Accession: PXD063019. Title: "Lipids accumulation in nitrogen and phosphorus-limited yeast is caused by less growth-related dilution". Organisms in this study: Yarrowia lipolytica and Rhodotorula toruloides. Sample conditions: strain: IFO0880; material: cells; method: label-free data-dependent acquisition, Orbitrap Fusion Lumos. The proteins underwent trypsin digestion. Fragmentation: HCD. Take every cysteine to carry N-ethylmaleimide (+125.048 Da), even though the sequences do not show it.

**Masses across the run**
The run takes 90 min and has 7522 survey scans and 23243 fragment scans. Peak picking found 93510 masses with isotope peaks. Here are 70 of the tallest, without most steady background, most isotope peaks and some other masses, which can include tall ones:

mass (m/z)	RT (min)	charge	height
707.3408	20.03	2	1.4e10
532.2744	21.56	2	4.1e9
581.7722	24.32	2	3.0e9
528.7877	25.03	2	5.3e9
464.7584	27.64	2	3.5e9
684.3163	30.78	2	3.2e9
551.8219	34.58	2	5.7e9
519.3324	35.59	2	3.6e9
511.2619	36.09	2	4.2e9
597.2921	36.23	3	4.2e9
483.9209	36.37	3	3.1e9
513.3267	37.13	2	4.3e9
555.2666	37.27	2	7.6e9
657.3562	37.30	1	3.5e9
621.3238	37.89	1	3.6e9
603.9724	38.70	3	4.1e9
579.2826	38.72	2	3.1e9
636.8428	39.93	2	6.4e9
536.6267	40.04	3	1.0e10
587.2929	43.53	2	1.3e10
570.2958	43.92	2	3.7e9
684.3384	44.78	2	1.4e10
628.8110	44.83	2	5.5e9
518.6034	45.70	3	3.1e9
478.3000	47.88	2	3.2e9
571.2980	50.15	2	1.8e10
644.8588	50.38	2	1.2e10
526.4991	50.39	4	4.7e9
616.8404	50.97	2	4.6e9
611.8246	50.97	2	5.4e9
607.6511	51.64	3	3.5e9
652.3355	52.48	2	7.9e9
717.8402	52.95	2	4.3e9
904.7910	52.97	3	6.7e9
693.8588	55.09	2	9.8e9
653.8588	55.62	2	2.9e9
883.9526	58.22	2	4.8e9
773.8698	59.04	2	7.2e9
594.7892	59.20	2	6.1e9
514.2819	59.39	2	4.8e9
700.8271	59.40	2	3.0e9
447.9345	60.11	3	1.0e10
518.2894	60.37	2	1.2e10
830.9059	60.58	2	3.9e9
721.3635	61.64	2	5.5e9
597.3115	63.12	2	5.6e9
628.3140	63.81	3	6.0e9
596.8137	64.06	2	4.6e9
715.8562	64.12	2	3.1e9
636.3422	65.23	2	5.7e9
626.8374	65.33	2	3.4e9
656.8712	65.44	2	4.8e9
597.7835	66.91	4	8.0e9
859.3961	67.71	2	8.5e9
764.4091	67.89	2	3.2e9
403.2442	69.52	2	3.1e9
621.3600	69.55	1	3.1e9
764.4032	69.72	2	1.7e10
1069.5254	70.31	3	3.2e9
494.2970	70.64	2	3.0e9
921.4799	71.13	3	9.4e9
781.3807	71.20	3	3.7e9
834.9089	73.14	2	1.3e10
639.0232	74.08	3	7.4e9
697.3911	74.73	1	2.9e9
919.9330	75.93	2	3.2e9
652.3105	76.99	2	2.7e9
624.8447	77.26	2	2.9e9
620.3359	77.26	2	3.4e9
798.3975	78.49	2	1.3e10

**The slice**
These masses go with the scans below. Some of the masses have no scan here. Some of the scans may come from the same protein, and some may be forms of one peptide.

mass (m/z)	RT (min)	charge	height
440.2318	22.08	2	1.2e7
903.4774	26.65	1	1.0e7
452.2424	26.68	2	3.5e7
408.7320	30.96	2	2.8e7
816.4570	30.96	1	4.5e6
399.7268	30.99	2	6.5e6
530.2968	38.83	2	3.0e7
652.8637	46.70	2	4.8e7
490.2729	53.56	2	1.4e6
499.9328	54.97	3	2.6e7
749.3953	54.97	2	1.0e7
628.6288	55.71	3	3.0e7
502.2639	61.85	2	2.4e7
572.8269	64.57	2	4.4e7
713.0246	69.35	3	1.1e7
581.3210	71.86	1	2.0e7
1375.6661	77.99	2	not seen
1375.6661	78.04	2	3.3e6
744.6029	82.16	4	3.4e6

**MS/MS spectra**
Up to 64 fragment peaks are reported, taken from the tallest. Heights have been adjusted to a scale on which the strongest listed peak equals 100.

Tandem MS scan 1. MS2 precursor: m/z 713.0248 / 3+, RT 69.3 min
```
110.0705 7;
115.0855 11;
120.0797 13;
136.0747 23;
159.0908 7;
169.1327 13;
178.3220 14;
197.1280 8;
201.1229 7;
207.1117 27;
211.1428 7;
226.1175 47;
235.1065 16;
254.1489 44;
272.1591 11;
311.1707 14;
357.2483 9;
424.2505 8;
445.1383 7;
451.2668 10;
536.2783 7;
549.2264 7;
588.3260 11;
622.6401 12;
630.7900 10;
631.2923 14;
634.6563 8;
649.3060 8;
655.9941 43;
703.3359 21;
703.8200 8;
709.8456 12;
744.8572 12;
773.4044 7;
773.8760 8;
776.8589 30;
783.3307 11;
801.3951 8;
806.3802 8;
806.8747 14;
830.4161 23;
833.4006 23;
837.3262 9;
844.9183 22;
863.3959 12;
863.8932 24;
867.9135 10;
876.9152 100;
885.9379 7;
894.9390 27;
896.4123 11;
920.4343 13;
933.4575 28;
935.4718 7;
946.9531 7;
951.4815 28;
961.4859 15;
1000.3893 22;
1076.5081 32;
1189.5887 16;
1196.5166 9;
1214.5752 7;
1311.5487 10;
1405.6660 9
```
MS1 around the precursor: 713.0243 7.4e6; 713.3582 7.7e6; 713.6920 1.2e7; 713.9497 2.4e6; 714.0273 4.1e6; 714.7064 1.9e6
Candidate: ASLISLM[+15.9949]DTIDSTNAHYIR [near certain]
Source protein: Myosin 5 (FGENESH: predicted gene_17.57, A0A0K3CQS6)
Labelled peaks: 110.07 [H immonium], 136.07 [Y immonium], 254.15 [b3-H2O], 272.16 [b3], 451.27 [y3], 588.33 [y4], 622.64 [y16^3], 703.34 [y12^2], 744.86 [y13-CH4SO^2], 773.40 [y6], 776.86 [y13^2], 801.40 [y14-CH4SO^2], 833.40 [y14^2], 844.92 [y15-CH4SO^2], 867.91 [y15-H2O^2], 876.92 [y15^2], 933.46 [y16^2], 961.49 [y8], 1076.51 [y9], 1189.59 [y10], 1405.67 [y12]

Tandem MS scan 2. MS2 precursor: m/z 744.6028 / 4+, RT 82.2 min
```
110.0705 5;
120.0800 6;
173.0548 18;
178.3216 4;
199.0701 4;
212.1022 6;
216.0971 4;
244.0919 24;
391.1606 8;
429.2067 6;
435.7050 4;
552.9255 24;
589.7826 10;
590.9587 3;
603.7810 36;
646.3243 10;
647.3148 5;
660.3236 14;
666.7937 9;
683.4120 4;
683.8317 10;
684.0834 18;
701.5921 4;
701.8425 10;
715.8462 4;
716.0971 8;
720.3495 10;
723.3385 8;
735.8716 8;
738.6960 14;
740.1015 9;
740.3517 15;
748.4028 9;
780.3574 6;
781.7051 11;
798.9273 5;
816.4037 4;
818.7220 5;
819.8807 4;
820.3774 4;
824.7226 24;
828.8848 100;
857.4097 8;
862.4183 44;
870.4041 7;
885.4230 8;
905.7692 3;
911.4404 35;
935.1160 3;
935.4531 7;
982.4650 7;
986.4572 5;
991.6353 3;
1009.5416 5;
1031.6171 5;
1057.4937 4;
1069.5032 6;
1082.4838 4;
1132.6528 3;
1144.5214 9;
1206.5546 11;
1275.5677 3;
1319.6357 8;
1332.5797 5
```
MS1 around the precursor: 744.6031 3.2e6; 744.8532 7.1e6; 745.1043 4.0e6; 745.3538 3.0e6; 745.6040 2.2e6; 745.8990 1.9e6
Candidate: DGAFLEEHLGHIPNLGMSAEHGCFLR [near certain]
Source protein: FGENESH: predicted gene_2.115 protein (FGENESH: predicted gene_2.115, A0A0K3C992)
Labelled peaks: 110.07 [H immonium], 120.08 [F immonium], 173.05 [b2], 212.10 [internal PN], 216.10 [a3], 244.09 [b3], 391.16 [b4], 429.21 [y6^2], 552.93 [y14^3], 603.78 [b11^2], 660.32 [b12^2], 666.79 [y11^2], 683.83 [y23^4], 684.08 [y23^4 M+1], 701.59 [y24^4], 701.84 [y24^4 M+1], 715.85 [y25^4], 716.10 [y25^4 M+1], 720.35 [y5], 723.34 [y12^2], 738.70 [y19^3], 740.10 [precursor-H2O^4], 740.35 [precursor-NH3^4], 780.36 [y13^2], 781.71 [y20^3], 819.88 [y14-H2O^2], 820.38 [y14-NH3^2], 824.72 [y21^3], 828.88 [y14^2], 857.41 [y6], 862.42 [y22^3], 885.42 [y15^2], 911.44 [y23^3], 935.12 [y24^3], 935.45 [y24^3 M+1], 982.47 [y17^2], 986.46 [y7], 1057.49 [y8], 1069.50 [b10], 1144.52 [y9], 1206.55 [b11], 1275.57 [y10], 1319.64 [b12], 1332.58 [y11]

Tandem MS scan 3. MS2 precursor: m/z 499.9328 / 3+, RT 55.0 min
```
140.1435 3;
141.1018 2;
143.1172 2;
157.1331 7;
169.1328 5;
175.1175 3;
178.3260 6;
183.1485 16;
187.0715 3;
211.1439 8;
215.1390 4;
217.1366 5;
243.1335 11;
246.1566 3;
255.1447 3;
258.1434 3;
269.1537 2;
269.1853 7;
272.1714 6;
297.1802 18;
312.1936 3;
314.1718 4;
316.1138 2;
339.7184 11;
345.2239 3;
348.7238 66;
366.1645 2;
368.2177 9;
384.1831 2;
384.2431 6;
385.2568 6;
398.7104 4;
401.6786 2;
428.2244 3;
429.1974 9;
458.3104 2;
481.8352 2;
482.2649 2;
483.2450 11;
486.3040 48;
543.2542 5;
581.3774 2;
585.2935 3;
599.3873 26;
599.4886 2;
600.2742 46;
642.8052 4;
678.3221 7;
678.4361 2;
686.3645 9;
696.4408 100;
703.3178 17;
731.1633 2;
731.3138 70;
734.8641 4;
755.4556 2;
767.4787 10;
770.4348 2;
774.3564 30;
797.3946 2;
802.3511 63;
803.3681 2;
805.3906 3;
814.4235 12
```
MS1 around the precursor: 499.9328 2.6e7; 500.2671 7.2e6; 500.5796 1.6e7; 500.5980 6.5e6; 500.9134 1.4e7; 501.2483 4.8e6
Candidate: RVGDDGMAPLTLPR [near certain]
Source protein: BY PROTMAP: gi|472583503|gb|EMS21136.1| protein of RNA polymerase III Rpc4 family [Rhodosporidium toruloides NP11] gi|647396866|emb|CDR39503.1| RHTO0S04e05820g1_1 [Rhodosporidium toruloides] (FGENESH: predicted gene_1.243, A0A0K3C6W0)
Labelled peaks: 175.12 [y1], 183.15 [internal PL-CO], 211.14 [internal PL], 215.14 [internal LT], 255.14 [y2-NH3], 272.17 [y2], 312.19 [internal PLT], 339.72 [y6-H2O^2], 348.72 [y6^2], 366.16 [b7^2], 384.24 [y7^2], 385.26 [y3], 401.68 [b8^2], 428.22 [b4], 486.30 [y4], 543.25 [b5], 581.38 [y5-H2O], 599.39 [y5], 600.27 [b6], 678.44 [y6-H2O], 696.44 [y6], 703.32 [a7], 731.31 [b7], 767.48 [y7], 774.36 [a8], 802.35 [b8]

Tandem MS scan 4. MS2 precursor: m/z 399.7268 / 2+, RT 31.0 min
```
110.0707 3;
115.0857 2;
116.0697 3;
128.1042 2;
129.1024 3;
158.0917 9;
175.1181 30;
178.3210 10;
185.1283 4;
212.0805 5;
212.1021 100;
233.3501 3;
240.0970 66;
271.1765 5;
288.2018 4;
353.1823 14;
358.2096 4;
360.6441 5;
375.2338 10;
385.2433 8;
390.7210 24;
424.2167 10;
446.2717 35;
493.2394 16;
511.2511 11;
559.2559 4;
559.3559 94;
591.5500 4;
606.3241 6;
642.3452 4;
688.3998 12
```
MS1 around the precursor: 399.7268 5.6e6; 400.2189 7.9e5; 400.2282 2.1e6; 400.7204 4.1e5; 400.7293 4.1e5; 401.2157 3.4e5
Candidate: QE[-18.0106]LASLR [likely]
Source protein: Myosin 5 (FGENESH: predicted gene_17.57, A0A0K3CQS6), if the peptide is right
Labelled peaks: 158.09 [y1-NH3], 175.12 [y1], 185.13 [internal LA], 212.10 [a2], 240.10 [b2], 271.18 [y2-NH3], 288.20 [y2], 353.18 [b3], 358.21 [y3-NH3], 375.23 [y3], 385.24 [internal LASL], 390.72 [precursor-H2O^2], 424.22 [b4], 446.27 [y4], 493.24 [b5-H2O], 511.25 [b5], 559.36 [y5], 606.32 [b6-H2O]

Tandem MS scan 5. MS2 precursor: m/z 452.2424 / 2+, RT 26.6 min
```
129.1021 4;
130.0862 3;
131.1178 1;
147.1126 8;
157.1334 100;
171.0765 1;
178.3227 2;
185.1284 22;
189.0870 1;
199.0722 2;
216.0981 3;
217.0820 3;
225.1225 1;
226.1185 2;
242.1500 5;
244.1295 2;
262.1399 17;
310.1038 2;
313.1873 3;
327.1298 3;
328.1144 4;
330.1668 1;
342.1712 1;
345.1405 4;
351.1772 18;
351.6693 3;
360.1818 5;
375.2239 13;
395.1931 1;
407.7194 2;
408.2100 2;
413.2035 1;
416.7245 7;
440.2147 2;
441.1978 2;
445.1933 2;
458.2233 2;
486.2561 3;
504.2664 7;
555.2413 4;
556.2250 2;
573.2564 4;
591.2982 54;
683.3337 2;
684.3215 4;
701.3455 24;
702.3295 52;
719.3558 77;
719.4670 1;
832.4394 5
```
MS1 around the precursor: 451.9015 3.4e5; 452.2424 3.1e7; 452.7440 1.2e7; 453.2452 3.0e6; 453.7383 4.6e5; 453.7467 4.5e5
Candidate: ALQSELDK [near certain]
Source protein: Myosin 5 (FGENESH: predicted gene_17.57, A0A0K3CQS6)
Labelled peaks: 129.10 [y1-H2O], 130.09 [y1-NH3], 147.11 [y1], 157.13 [a2], 185.13 [b2], 189.09 [internal SE-CO], 199.07 [internal SE-H2O], 216.10 [internal QS], 217.08 [internal SE], 242.15 [internal LQ], 244.13 [y2-H2O], 262.14 [y2], 313.19 [b3], 327.13 [internal QSE-H2O], 330.17 [internal SEL], 345.14 [internal QSE], 351.18 [y6-H2O^2], 351.67 [y6-NH3^2], 360.18 [y6^2], 375.22 [y3], 407.72 [y7-H2O^2], 408.21 [y7-NH3^2], 416.72 [y7^2], 445.19 [internal SELD], 458.22 [internal LQSE], 486.26 [y4-H2O], 504.27 [y4], 591.30 [y5], 701.35 [y6-H2O], 702.33 [y6-NH3], 719.36 [y6], 832.44 [y7]

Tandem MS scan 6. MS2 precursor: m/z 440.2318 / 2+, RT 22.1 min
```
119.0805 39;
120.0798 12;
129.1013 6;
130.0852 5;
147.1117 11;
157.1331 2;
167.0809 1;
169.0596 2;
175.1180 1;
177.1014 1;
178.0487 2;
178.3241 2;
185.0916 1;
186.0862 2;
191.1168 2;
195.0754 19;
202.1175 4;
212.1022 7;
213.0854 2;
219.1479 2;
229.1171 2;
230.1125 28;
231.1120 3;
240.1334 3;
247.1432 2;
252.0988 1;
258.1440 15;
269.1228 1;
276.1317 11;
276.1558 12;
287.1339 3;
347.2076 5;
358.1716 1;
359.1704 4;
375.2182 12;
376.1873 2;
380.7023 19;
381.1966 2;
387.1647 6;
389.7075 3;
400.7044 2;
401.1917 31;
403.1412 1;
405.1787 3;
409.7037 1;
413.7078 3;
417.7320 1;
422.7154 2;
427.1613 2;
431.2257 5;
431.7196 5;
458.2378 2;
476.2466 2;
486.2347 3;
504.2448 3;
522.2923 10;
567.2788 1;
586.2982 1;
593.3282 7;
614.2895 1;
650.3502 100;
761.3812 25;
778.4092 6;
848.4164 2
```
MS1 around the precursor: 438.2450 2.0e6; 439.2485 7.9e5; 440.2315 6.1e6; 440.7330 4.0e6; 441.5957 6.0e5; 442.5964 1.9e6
Candidate: TQGAFVEK [near certain]
Source protein: FGENESH: predicted gene_2.115 protein (FGENESH: predicted gene_2.115, A0A0K3C992)
Labelled peaks: 120.08 [F immonium], 129.10 [y1-H2O], 130.09 [y1-NH3], 147.11 [y1], 186.09 [internal QG], 202.12 [a2], 212.10 [b2-H2O], 213.09 [b2-NH3], 219.15 [internal FV-CO], 229.12 [internal VE], 230.11 [b2], 247.14 [internal FV], 258.14 [y2-H2O], 269.12 [b3-H2O], 276.13 [internal GAF], 276.16 [y2], 287.13 [b3], 358.17 [b4], 375.22 [y3], 376.19 [internal FVE], 380.70 [y7-H2O^2], 381.20 [y7-NH3^2], 389.71 [y7^2], 431.23 [precursor-H2O^2], 431.72 [precursor-NH3^2], 522.29 [y4], 586.30 [b6-H2O], 593.33 [y5], 650.35 [y6], 761.38 [y7-NH3], 778.41 [y7]

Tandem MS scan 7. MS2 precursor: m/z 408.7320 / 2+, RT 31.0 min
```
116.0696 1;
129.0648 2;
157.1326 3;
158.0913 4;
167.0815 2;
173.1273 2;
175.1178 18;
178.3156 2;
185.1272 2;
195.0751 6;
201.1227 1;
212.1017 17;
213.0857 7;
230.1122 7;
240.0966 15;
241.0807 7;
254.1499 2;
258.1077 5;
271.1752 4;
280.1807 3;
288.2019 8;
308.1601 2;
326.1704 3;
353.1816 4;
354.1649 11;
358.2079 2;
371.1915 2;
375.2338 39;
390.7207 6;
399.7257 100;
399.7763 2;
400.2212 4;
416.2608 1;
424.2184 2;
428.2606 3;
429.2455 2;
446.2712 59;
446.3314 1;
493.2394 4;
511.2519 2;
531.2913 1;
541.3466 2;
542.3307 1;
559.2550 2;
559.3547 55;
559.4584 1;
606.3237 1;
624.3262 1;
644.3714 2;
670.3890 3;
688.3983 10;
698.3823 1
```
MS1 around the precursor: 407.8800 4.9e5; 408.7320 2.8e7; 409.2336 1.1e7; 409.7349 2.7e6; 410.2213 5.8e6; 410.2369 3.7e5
Candidate: QELASLR [near certain]
Source protein: Myosin 5 (FGENESH: predicted gene_17.57, A0A0K3CQS6)
Labelled peaks: 157.13 [internal LA-CO], 158.09 [y1-NH3], 173.13 [internal SL-CO], 175.12 [y1], 185.13 [internal LA], 201.12 [internal SL], 230.11 [a2], 240.10 [b2-H2O], 241.08 [b2-NH3], 258.11 [b2], 271.18 [y2-NH3], 280.18 [y5^2], 288.20 [y2], 353.18 [b3-H2O], 354.16 [b3-NH3], 358.21 [y3-NH3], 371.19 [b3], 375.23 [y3], 399.73 [precursor-H2O^2], 400.22 [precursor-NH3^2], 424.22 [b4-H2O], 428.26 [y4-H2O], 429.25 [y4-NH3], 446.27 [y4], 511.25 [b5-H2O], 541.35 [y5-H2O], 542.33 [y5-NH3], 559.35 [y5], 670.39 [y6-H2O], 688.40 [y6]

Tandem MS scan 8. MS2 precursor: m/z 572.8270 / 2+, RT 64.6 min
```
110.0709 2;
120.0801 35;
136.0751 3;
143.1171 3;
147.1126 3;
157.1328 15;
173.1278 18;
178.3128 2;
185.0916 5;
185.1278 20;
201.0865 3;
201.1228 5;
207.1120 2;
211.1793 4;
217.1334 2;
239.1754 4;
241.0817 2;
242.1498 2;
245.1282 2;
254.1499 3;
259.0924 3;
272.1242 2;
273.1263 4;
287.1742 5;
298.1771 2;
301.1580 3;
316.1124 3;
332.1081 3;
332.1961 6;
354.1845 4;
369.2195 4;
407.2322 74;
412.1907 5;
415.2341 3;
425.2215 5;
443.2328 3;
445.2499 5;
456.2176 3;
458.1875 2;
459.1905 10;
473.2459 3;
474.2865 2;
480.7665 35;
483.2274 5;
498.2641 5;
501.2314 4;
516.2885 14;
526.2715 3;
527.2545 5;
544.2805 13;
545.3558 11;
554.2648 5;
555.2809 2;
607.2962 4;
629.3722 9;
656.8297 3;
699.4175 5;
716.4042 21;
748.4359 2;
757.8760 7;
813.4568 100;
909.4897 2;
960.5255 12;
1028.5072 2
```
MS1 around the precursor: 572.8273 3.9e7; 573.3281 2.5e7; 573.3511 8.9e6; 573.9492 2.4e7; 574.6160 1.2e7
Candidate: ALFPSLAQAAR [near certain]
Source protein: FGENESH: predicted gene_2.115 protein (FGENESH: predicted gene_2.115, A0A0K3C992)
Labelled peaks: 120.08 [F immonium], 157.13 [a2], 173.13 [internal SL-CO], 185.09 [internal PS], 185.13 [b2], 201.12 [internal SL], 217.13 [internal FP-CO], 245.13 [internal FP], 298.18 [internal PSL], 332.20 [b3], 407.23 [y8^2], 445.25 [y4], 480.77 [y9^2], 716.40 [y7], 813.46 [y8], 960.53 [y9]

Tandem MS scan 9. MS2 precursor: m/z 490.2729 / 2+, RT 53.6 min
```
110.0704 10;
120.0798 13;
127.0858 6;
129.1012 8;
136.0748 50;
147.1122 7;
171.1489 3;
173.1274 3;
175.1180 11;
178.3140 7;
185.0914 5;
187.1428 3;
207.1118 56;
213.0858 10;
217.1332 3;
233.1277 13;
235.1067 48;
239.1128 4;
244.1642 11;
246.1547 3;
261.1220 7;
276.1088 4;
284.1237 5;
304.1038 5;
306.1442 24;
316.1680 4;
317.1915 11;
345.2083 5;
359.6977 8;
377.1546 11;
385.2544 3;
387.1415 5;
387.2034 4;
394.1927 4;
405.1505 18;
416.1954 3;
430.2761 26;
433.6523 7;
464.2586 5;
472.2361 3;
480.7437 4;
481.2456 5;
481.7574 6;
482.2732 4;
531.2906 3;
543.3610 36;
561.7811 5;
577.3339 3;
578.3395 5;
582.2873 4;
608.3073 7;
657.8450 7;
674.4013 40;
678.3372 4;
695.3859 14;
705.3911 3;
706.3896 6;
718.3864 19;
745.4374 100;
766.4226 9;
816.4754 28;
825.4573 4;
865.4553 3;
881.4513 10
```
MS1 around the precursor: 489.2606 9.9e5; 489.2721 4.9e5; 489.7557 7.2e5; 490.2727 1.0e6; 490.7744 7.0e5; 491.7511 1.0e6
Candidate: YAAMLLAAR [near certain]
Source protein: RHTO0S06e06920g1_1 (RHTO0S_06e06920g, A0A061AW88)
Labelled peaks: 136.07 [Y immonium], 175.12 [y1], 207.11 [a2], 235.11 [b2], 246.15 [y2], 306.14 [b3], 316.17 [internal AML], 317.19 [y3], 387.20 [internal AAML], 430.28 [y4], 481.76 [precursor-NH3^2], 543.36 [y5], 674.40 [y6], 745.44 [y7], 816.48 [y8]

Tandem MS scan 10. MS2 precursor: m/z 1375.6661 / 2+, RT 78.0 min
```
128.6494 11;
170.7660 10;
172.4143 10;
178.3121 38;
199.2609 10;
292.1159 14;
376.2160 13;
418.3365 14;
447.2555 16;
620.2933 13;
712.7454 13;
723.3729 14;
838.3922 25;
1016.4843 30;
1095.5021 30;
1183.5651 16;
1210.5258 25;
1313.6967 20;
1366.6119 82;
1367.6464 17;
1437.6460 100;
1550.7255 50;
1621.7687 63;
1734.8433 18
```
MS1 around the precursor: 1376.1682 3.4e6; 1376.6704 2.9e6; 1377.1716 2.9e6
Candidate: TYLNQGGPNALAIAGVDDAADFEATQK [very likely]
Source protein: Myosin 5 (FGENESH: predicted gene_17.57, A0A0K3CQS6)
Labelled peaks: 376.22 [y3], 447.26 [y4], 620.29 [b5], 723.37 [y6], 838.39 [y7], 1016.48 [b10], 1095.50 [y10], 1183.57 [b12-NH3], 1210.53 [y11], 1313.70 [b13], 1366.61 [y13], 1437.65 [y14], 1550.73 [y15], 1621.77 [y16], 1734.84 [y17]

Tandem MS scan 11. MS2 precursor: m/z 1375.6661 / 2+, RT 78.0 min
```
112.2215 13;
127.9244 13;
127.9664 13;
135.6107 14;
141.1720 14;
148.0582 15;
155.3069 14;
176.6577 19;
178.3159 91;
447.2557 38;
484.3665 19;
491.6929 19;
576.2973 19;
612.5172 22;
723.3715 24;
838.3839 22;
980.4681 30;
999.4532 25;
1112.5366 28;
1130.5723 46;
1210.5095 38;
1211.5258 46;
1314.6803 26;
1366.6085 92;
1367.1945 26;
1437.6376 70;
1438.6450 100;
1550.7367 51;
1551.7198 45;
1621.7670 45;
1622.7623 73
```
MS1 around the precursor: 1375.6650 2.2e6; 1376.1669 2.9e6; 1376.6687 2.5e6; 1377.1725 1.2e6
Same precursor as scan 10 and at about the same time. Shared peaks include that scan's y4, y6, y7, y11, y13, y14, y15 and y16.
Candidate: TYLNQGGPNALAIAGVDDAADFEATQK [very likely]
Source protein: Myosin 5 (FGENESH: predicted gene_17.57, A0A0K3CQS6)
Labelled peaks: 447.26 [y4], 576.30 [y5], 723.37 [y6], 838.38 [y7], 980.47 [y9], 999.45 [b10-NH3], 1112.54 [b11-NH3], 1210.51 [y11], 1366.61 [y13], 1437.64 [y14], 1438.65 [y14 M+1], 1550.74 [y15], 1621.77 [y16], 1622.76 [y16 M+1]

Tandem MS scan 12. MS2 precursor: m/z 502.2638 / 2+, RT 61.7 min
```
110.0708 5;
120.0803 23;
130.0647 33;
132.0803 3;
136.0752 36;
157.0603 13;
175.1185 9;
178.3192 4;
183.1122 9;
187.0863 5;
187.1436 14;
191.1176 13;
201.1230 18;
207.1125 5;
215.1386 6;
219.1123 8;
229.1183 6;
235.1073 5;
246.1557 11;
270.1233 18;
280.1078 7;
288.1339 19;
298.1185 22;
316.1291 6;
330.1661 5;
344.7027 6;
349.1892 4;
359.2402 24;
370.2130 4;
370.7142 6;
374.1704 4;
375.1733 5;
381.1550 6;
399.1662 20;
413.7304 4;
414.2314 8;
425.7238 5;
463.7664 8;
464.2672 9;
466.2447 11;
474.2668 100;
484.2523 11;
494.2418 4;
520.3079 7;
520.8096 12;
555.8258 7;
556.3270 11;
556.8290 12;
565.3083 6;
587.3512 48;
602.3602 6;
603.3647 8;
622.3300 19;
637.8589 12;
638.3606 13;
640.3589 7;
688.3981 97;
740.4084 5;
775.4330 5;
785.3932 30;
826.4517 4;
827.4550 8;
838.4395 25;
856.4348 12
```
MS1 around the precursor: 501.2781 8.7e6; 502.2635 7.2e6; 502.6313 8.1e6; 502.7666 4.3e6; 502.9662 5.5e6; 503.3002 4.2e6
Candidate: EWTIDLAR [near certain]
Source protein: Conserved oligomeric Golgi complex subunit 5 (FGENESH: predicted gene_11.326, A0A0K3CJW8)
Labelled peaks: 175.12 [y1], 187.14 [internal TI-CO], 201.12 [internal ID-CO], 215.14 [internal TI], 229.12 [internal ID], 246.16 [y2], 288.13 [a2], 298.12 [b2-H2O], 316.13 [b2], 330.17 [internal TID], 344.70 [y6^2], 359.24 [y3], 399.17 [b3-H2O], 474.27 [y4], 587.35 [y5], 688.40 [y6]

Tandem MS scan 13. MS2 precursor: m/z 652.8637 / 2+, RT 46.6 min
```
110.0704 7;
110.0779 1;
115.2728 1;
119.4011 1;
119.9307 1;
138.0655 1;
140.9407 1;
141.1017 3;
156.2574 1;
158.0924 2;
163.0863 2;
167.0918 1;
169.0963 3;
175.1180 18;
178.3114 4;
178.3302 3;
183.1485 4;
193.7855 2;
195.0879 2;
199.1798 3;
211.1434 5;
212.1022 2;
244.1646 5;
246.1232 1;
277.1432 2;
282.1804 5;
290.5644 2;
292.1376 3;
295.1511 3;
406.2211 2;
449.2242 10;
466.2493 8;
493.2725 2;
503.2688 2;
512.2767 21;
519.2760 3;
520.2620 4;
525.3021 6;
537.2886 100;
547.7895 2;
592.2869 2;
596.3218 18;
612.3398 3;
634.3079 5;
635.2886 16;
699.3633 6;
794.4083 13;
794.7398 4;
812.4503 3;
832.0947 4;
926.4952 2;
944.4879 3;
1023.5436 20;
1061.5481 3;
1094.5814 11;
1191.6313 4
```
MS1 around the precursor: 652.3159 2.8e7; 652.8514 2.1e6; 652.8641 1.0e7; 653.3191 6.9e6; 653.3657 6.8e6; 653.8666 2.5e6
Candidate: IPAPNLSSPPSPK [near certain]
Source protein: Myosin 5 (FGENESH: predicted gene_17.57, A0A0K3CQS6)
Labelled peaks: 183.15 [a2], 211.14 [b2], 244.16 [y2], 282.18 [b3], 493.27 [b5], 503.27 [y10-H2O^2], 512.28 [y10^2], 525.30 [y5], 547.79 [y11^2], 596.32 [y12^2], 612.34 [y6], 699.36 [y7], 812.45 [y8], 926.50 [y9], 1023.54 [y10], 1061.55 [b11], 1094.58 [y11], 1191.63 [y12]

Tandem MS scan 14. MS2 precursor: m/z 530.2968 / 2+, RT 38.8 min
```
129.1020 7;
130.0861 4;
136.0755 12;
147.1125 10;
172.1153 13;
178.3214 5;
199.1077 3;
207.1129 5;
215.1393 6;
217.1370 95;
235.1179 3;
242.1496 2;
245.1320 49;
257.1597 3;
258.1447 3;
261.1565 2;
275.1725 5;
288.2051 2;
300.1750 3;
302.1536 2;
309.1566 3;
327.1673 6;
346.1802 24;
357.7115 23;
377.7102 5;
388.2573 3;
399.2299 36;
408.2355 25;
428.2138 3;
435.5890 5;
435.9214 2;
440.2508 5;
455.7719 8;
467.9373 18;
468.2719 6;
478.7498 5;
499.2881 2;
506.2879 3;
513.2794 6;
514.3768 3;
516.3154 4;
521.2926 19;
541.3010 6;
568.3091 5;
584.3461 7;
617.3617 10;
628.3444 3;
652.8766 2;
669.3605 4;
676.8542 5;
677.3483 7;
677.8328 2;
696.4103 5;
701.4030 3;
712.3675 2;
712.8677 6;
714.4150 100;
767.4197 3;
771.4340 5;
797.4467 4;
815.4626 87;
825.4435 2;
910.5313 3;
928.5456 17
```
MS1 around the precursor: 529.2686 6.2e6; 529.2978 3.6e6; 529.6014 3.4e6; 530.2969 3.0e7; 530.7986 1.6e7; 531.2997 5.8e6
Candidate: MLTPTQIQK [near certain]
Source protein: Myosin 5 (FGENESH: predicted gene_17.57, A0A0K3CQS6)
Labelled peaks: 129.10 [y1-H2O], 130.09 [y1-NH3], 147.11 [y1], 199.11 [internal TP], 215.14 [internal LT], 217.14 [a2], 242.15 [internal QI], 245.13 [b2], 257.16 [y2-H2O], 258.14 [y2-NH3], 275.17 [y2], 309.16 [internal PTQ-H2O], 327.17 [internal PTQ], 346.18 [b3], 357.71 [y6^2], 388.26 [y3], 399.23 [y7-H2O^2], 408.24 [y7^2], 428.21 [internal TPTQ], 440.25 [internal PTQI], 455.77 [y8-H2O^2], 499.29 [y4-NH3], 516.32 [y4], 521.29 [precursor-H2O^2], 568.31 [internal PTQIQ], 617.36 [y5], 696.41 [y6-H2O], 714.42 [y6], 767.42 [b7-H2O], 797.45 [y7-H2O], 815.46 [y7], 910.53 [y8-H2O], 928.55 [y8]

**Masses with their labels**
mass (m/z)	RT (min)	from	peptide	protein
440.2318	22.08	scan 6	TQGAFVEK	FGENESH: predicted gene_2.115 protein (A0A0K3C992)
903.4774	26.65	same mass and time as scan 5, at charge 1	ALQSELDK	Myosin 5 (A0A0K3CQS6)
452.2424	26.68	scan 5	ALQSELDK	Myosin 5 (A0A0K3CQS6)
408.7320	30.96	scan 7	QELASLR	Myosin 5 (A0A0K3CQS6)
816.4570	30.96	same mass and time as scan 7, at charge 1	QELASLR	Myosin 5 (A0A0K3CQS6)
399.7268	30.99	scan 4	QE[-18.0106]LASLR (uncertain)	Myosin 5 (A0A0K3CQS6), if the peptide is right
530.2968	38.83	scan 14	MLTPTQIQK	Myosin 5 (A0A0K3CQS6)
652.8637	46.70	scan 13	IPAPNLSSPPSPK	Myosin 5 (A0A0K3CQS6)
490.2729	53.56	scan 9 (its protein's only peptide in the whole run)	YAAMLLAAR	RHTO0S06e06920g1_1 (A0A061AW88) (rests on one peptide)
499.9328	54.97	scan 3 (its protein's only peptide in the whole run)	RVGDDGMAPLTLPR	BY PROTMAP: gi|472583503|gb|EMS21136.1| protein of RNA polymerase III Rpc4 family [Rhodosporidium toruloides NP11] gi|647396866|emb|CDR39503.1| RHTO0S04e05820g1_1 [Rhodosporidium toruloides] (A0A0K3C6W0) (rests on one peptide)
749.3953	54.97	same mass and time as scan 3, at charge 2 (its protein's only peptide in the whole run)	RVGDDGMAPLTLPR	BY PROTMAP: gi|472583503|gb|EMS21136.1| protein of RNA polymerase III Rpc4 family [Rhodosporidium toruloides NP11] gi|647396866|emb|CDR39503.1| RHTO0S04e05820g1_1 [Rhodosporidium toruloides] (A0A0K3C6W0) (rests on one peptide)
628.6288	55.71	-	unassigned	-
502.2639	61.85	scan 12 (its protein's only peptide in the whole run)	EWTIDLAR	Conserved oligomeric Golgi complex subunit 5 (A0A0K3CJW8) (rests on one peptide)
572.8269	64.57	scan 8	ALFPSLAQAAR	FGENESH: predicted gene_2.115 protein (A0A0K3C992)
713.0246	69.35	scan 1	ASLISLM[+15.9949]DTIDSTNAHYIR	Myosin 5 (A0A0K3CQS6)
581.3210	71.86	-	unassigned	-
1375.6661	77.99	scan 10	TYLNQGGPNALAIAGVDDAADFEATQK	Myosin 5 (A0A0K3CQS6)
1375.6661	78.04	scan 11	TYLNQGGPNALAIAGVDDAADFEATQK	Myosin 5 (A0A0K3CQS6)
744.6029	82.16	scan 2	DGAFLEEHLGHIPNLGMSAEHGCFLR	FGENESH: predicted gene_2.115 protein (A0A0K3C992)

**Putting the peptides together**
- Scans 1, 5, 7, 10, 11, 13 and 14: 6 peptides of Myosin 5 (FGENESH: predicted gene_17.57, A0A0K3CQS6). These scans cover residues 370-396, 740-758, 1074-1081, 1157-1163, 1322-1334 and 1608-1616 of its 2058 residues. Scan 4 may belong here too.
- Scans 2, 6 and 8: 3 peptides of FGENESH: predicted gene_2.115 protein (FGENESH: predicted gene_2.115, A0A0K3C992). These scans cover residues 767-792, 825-832 and 946-956 of its 1024 residues.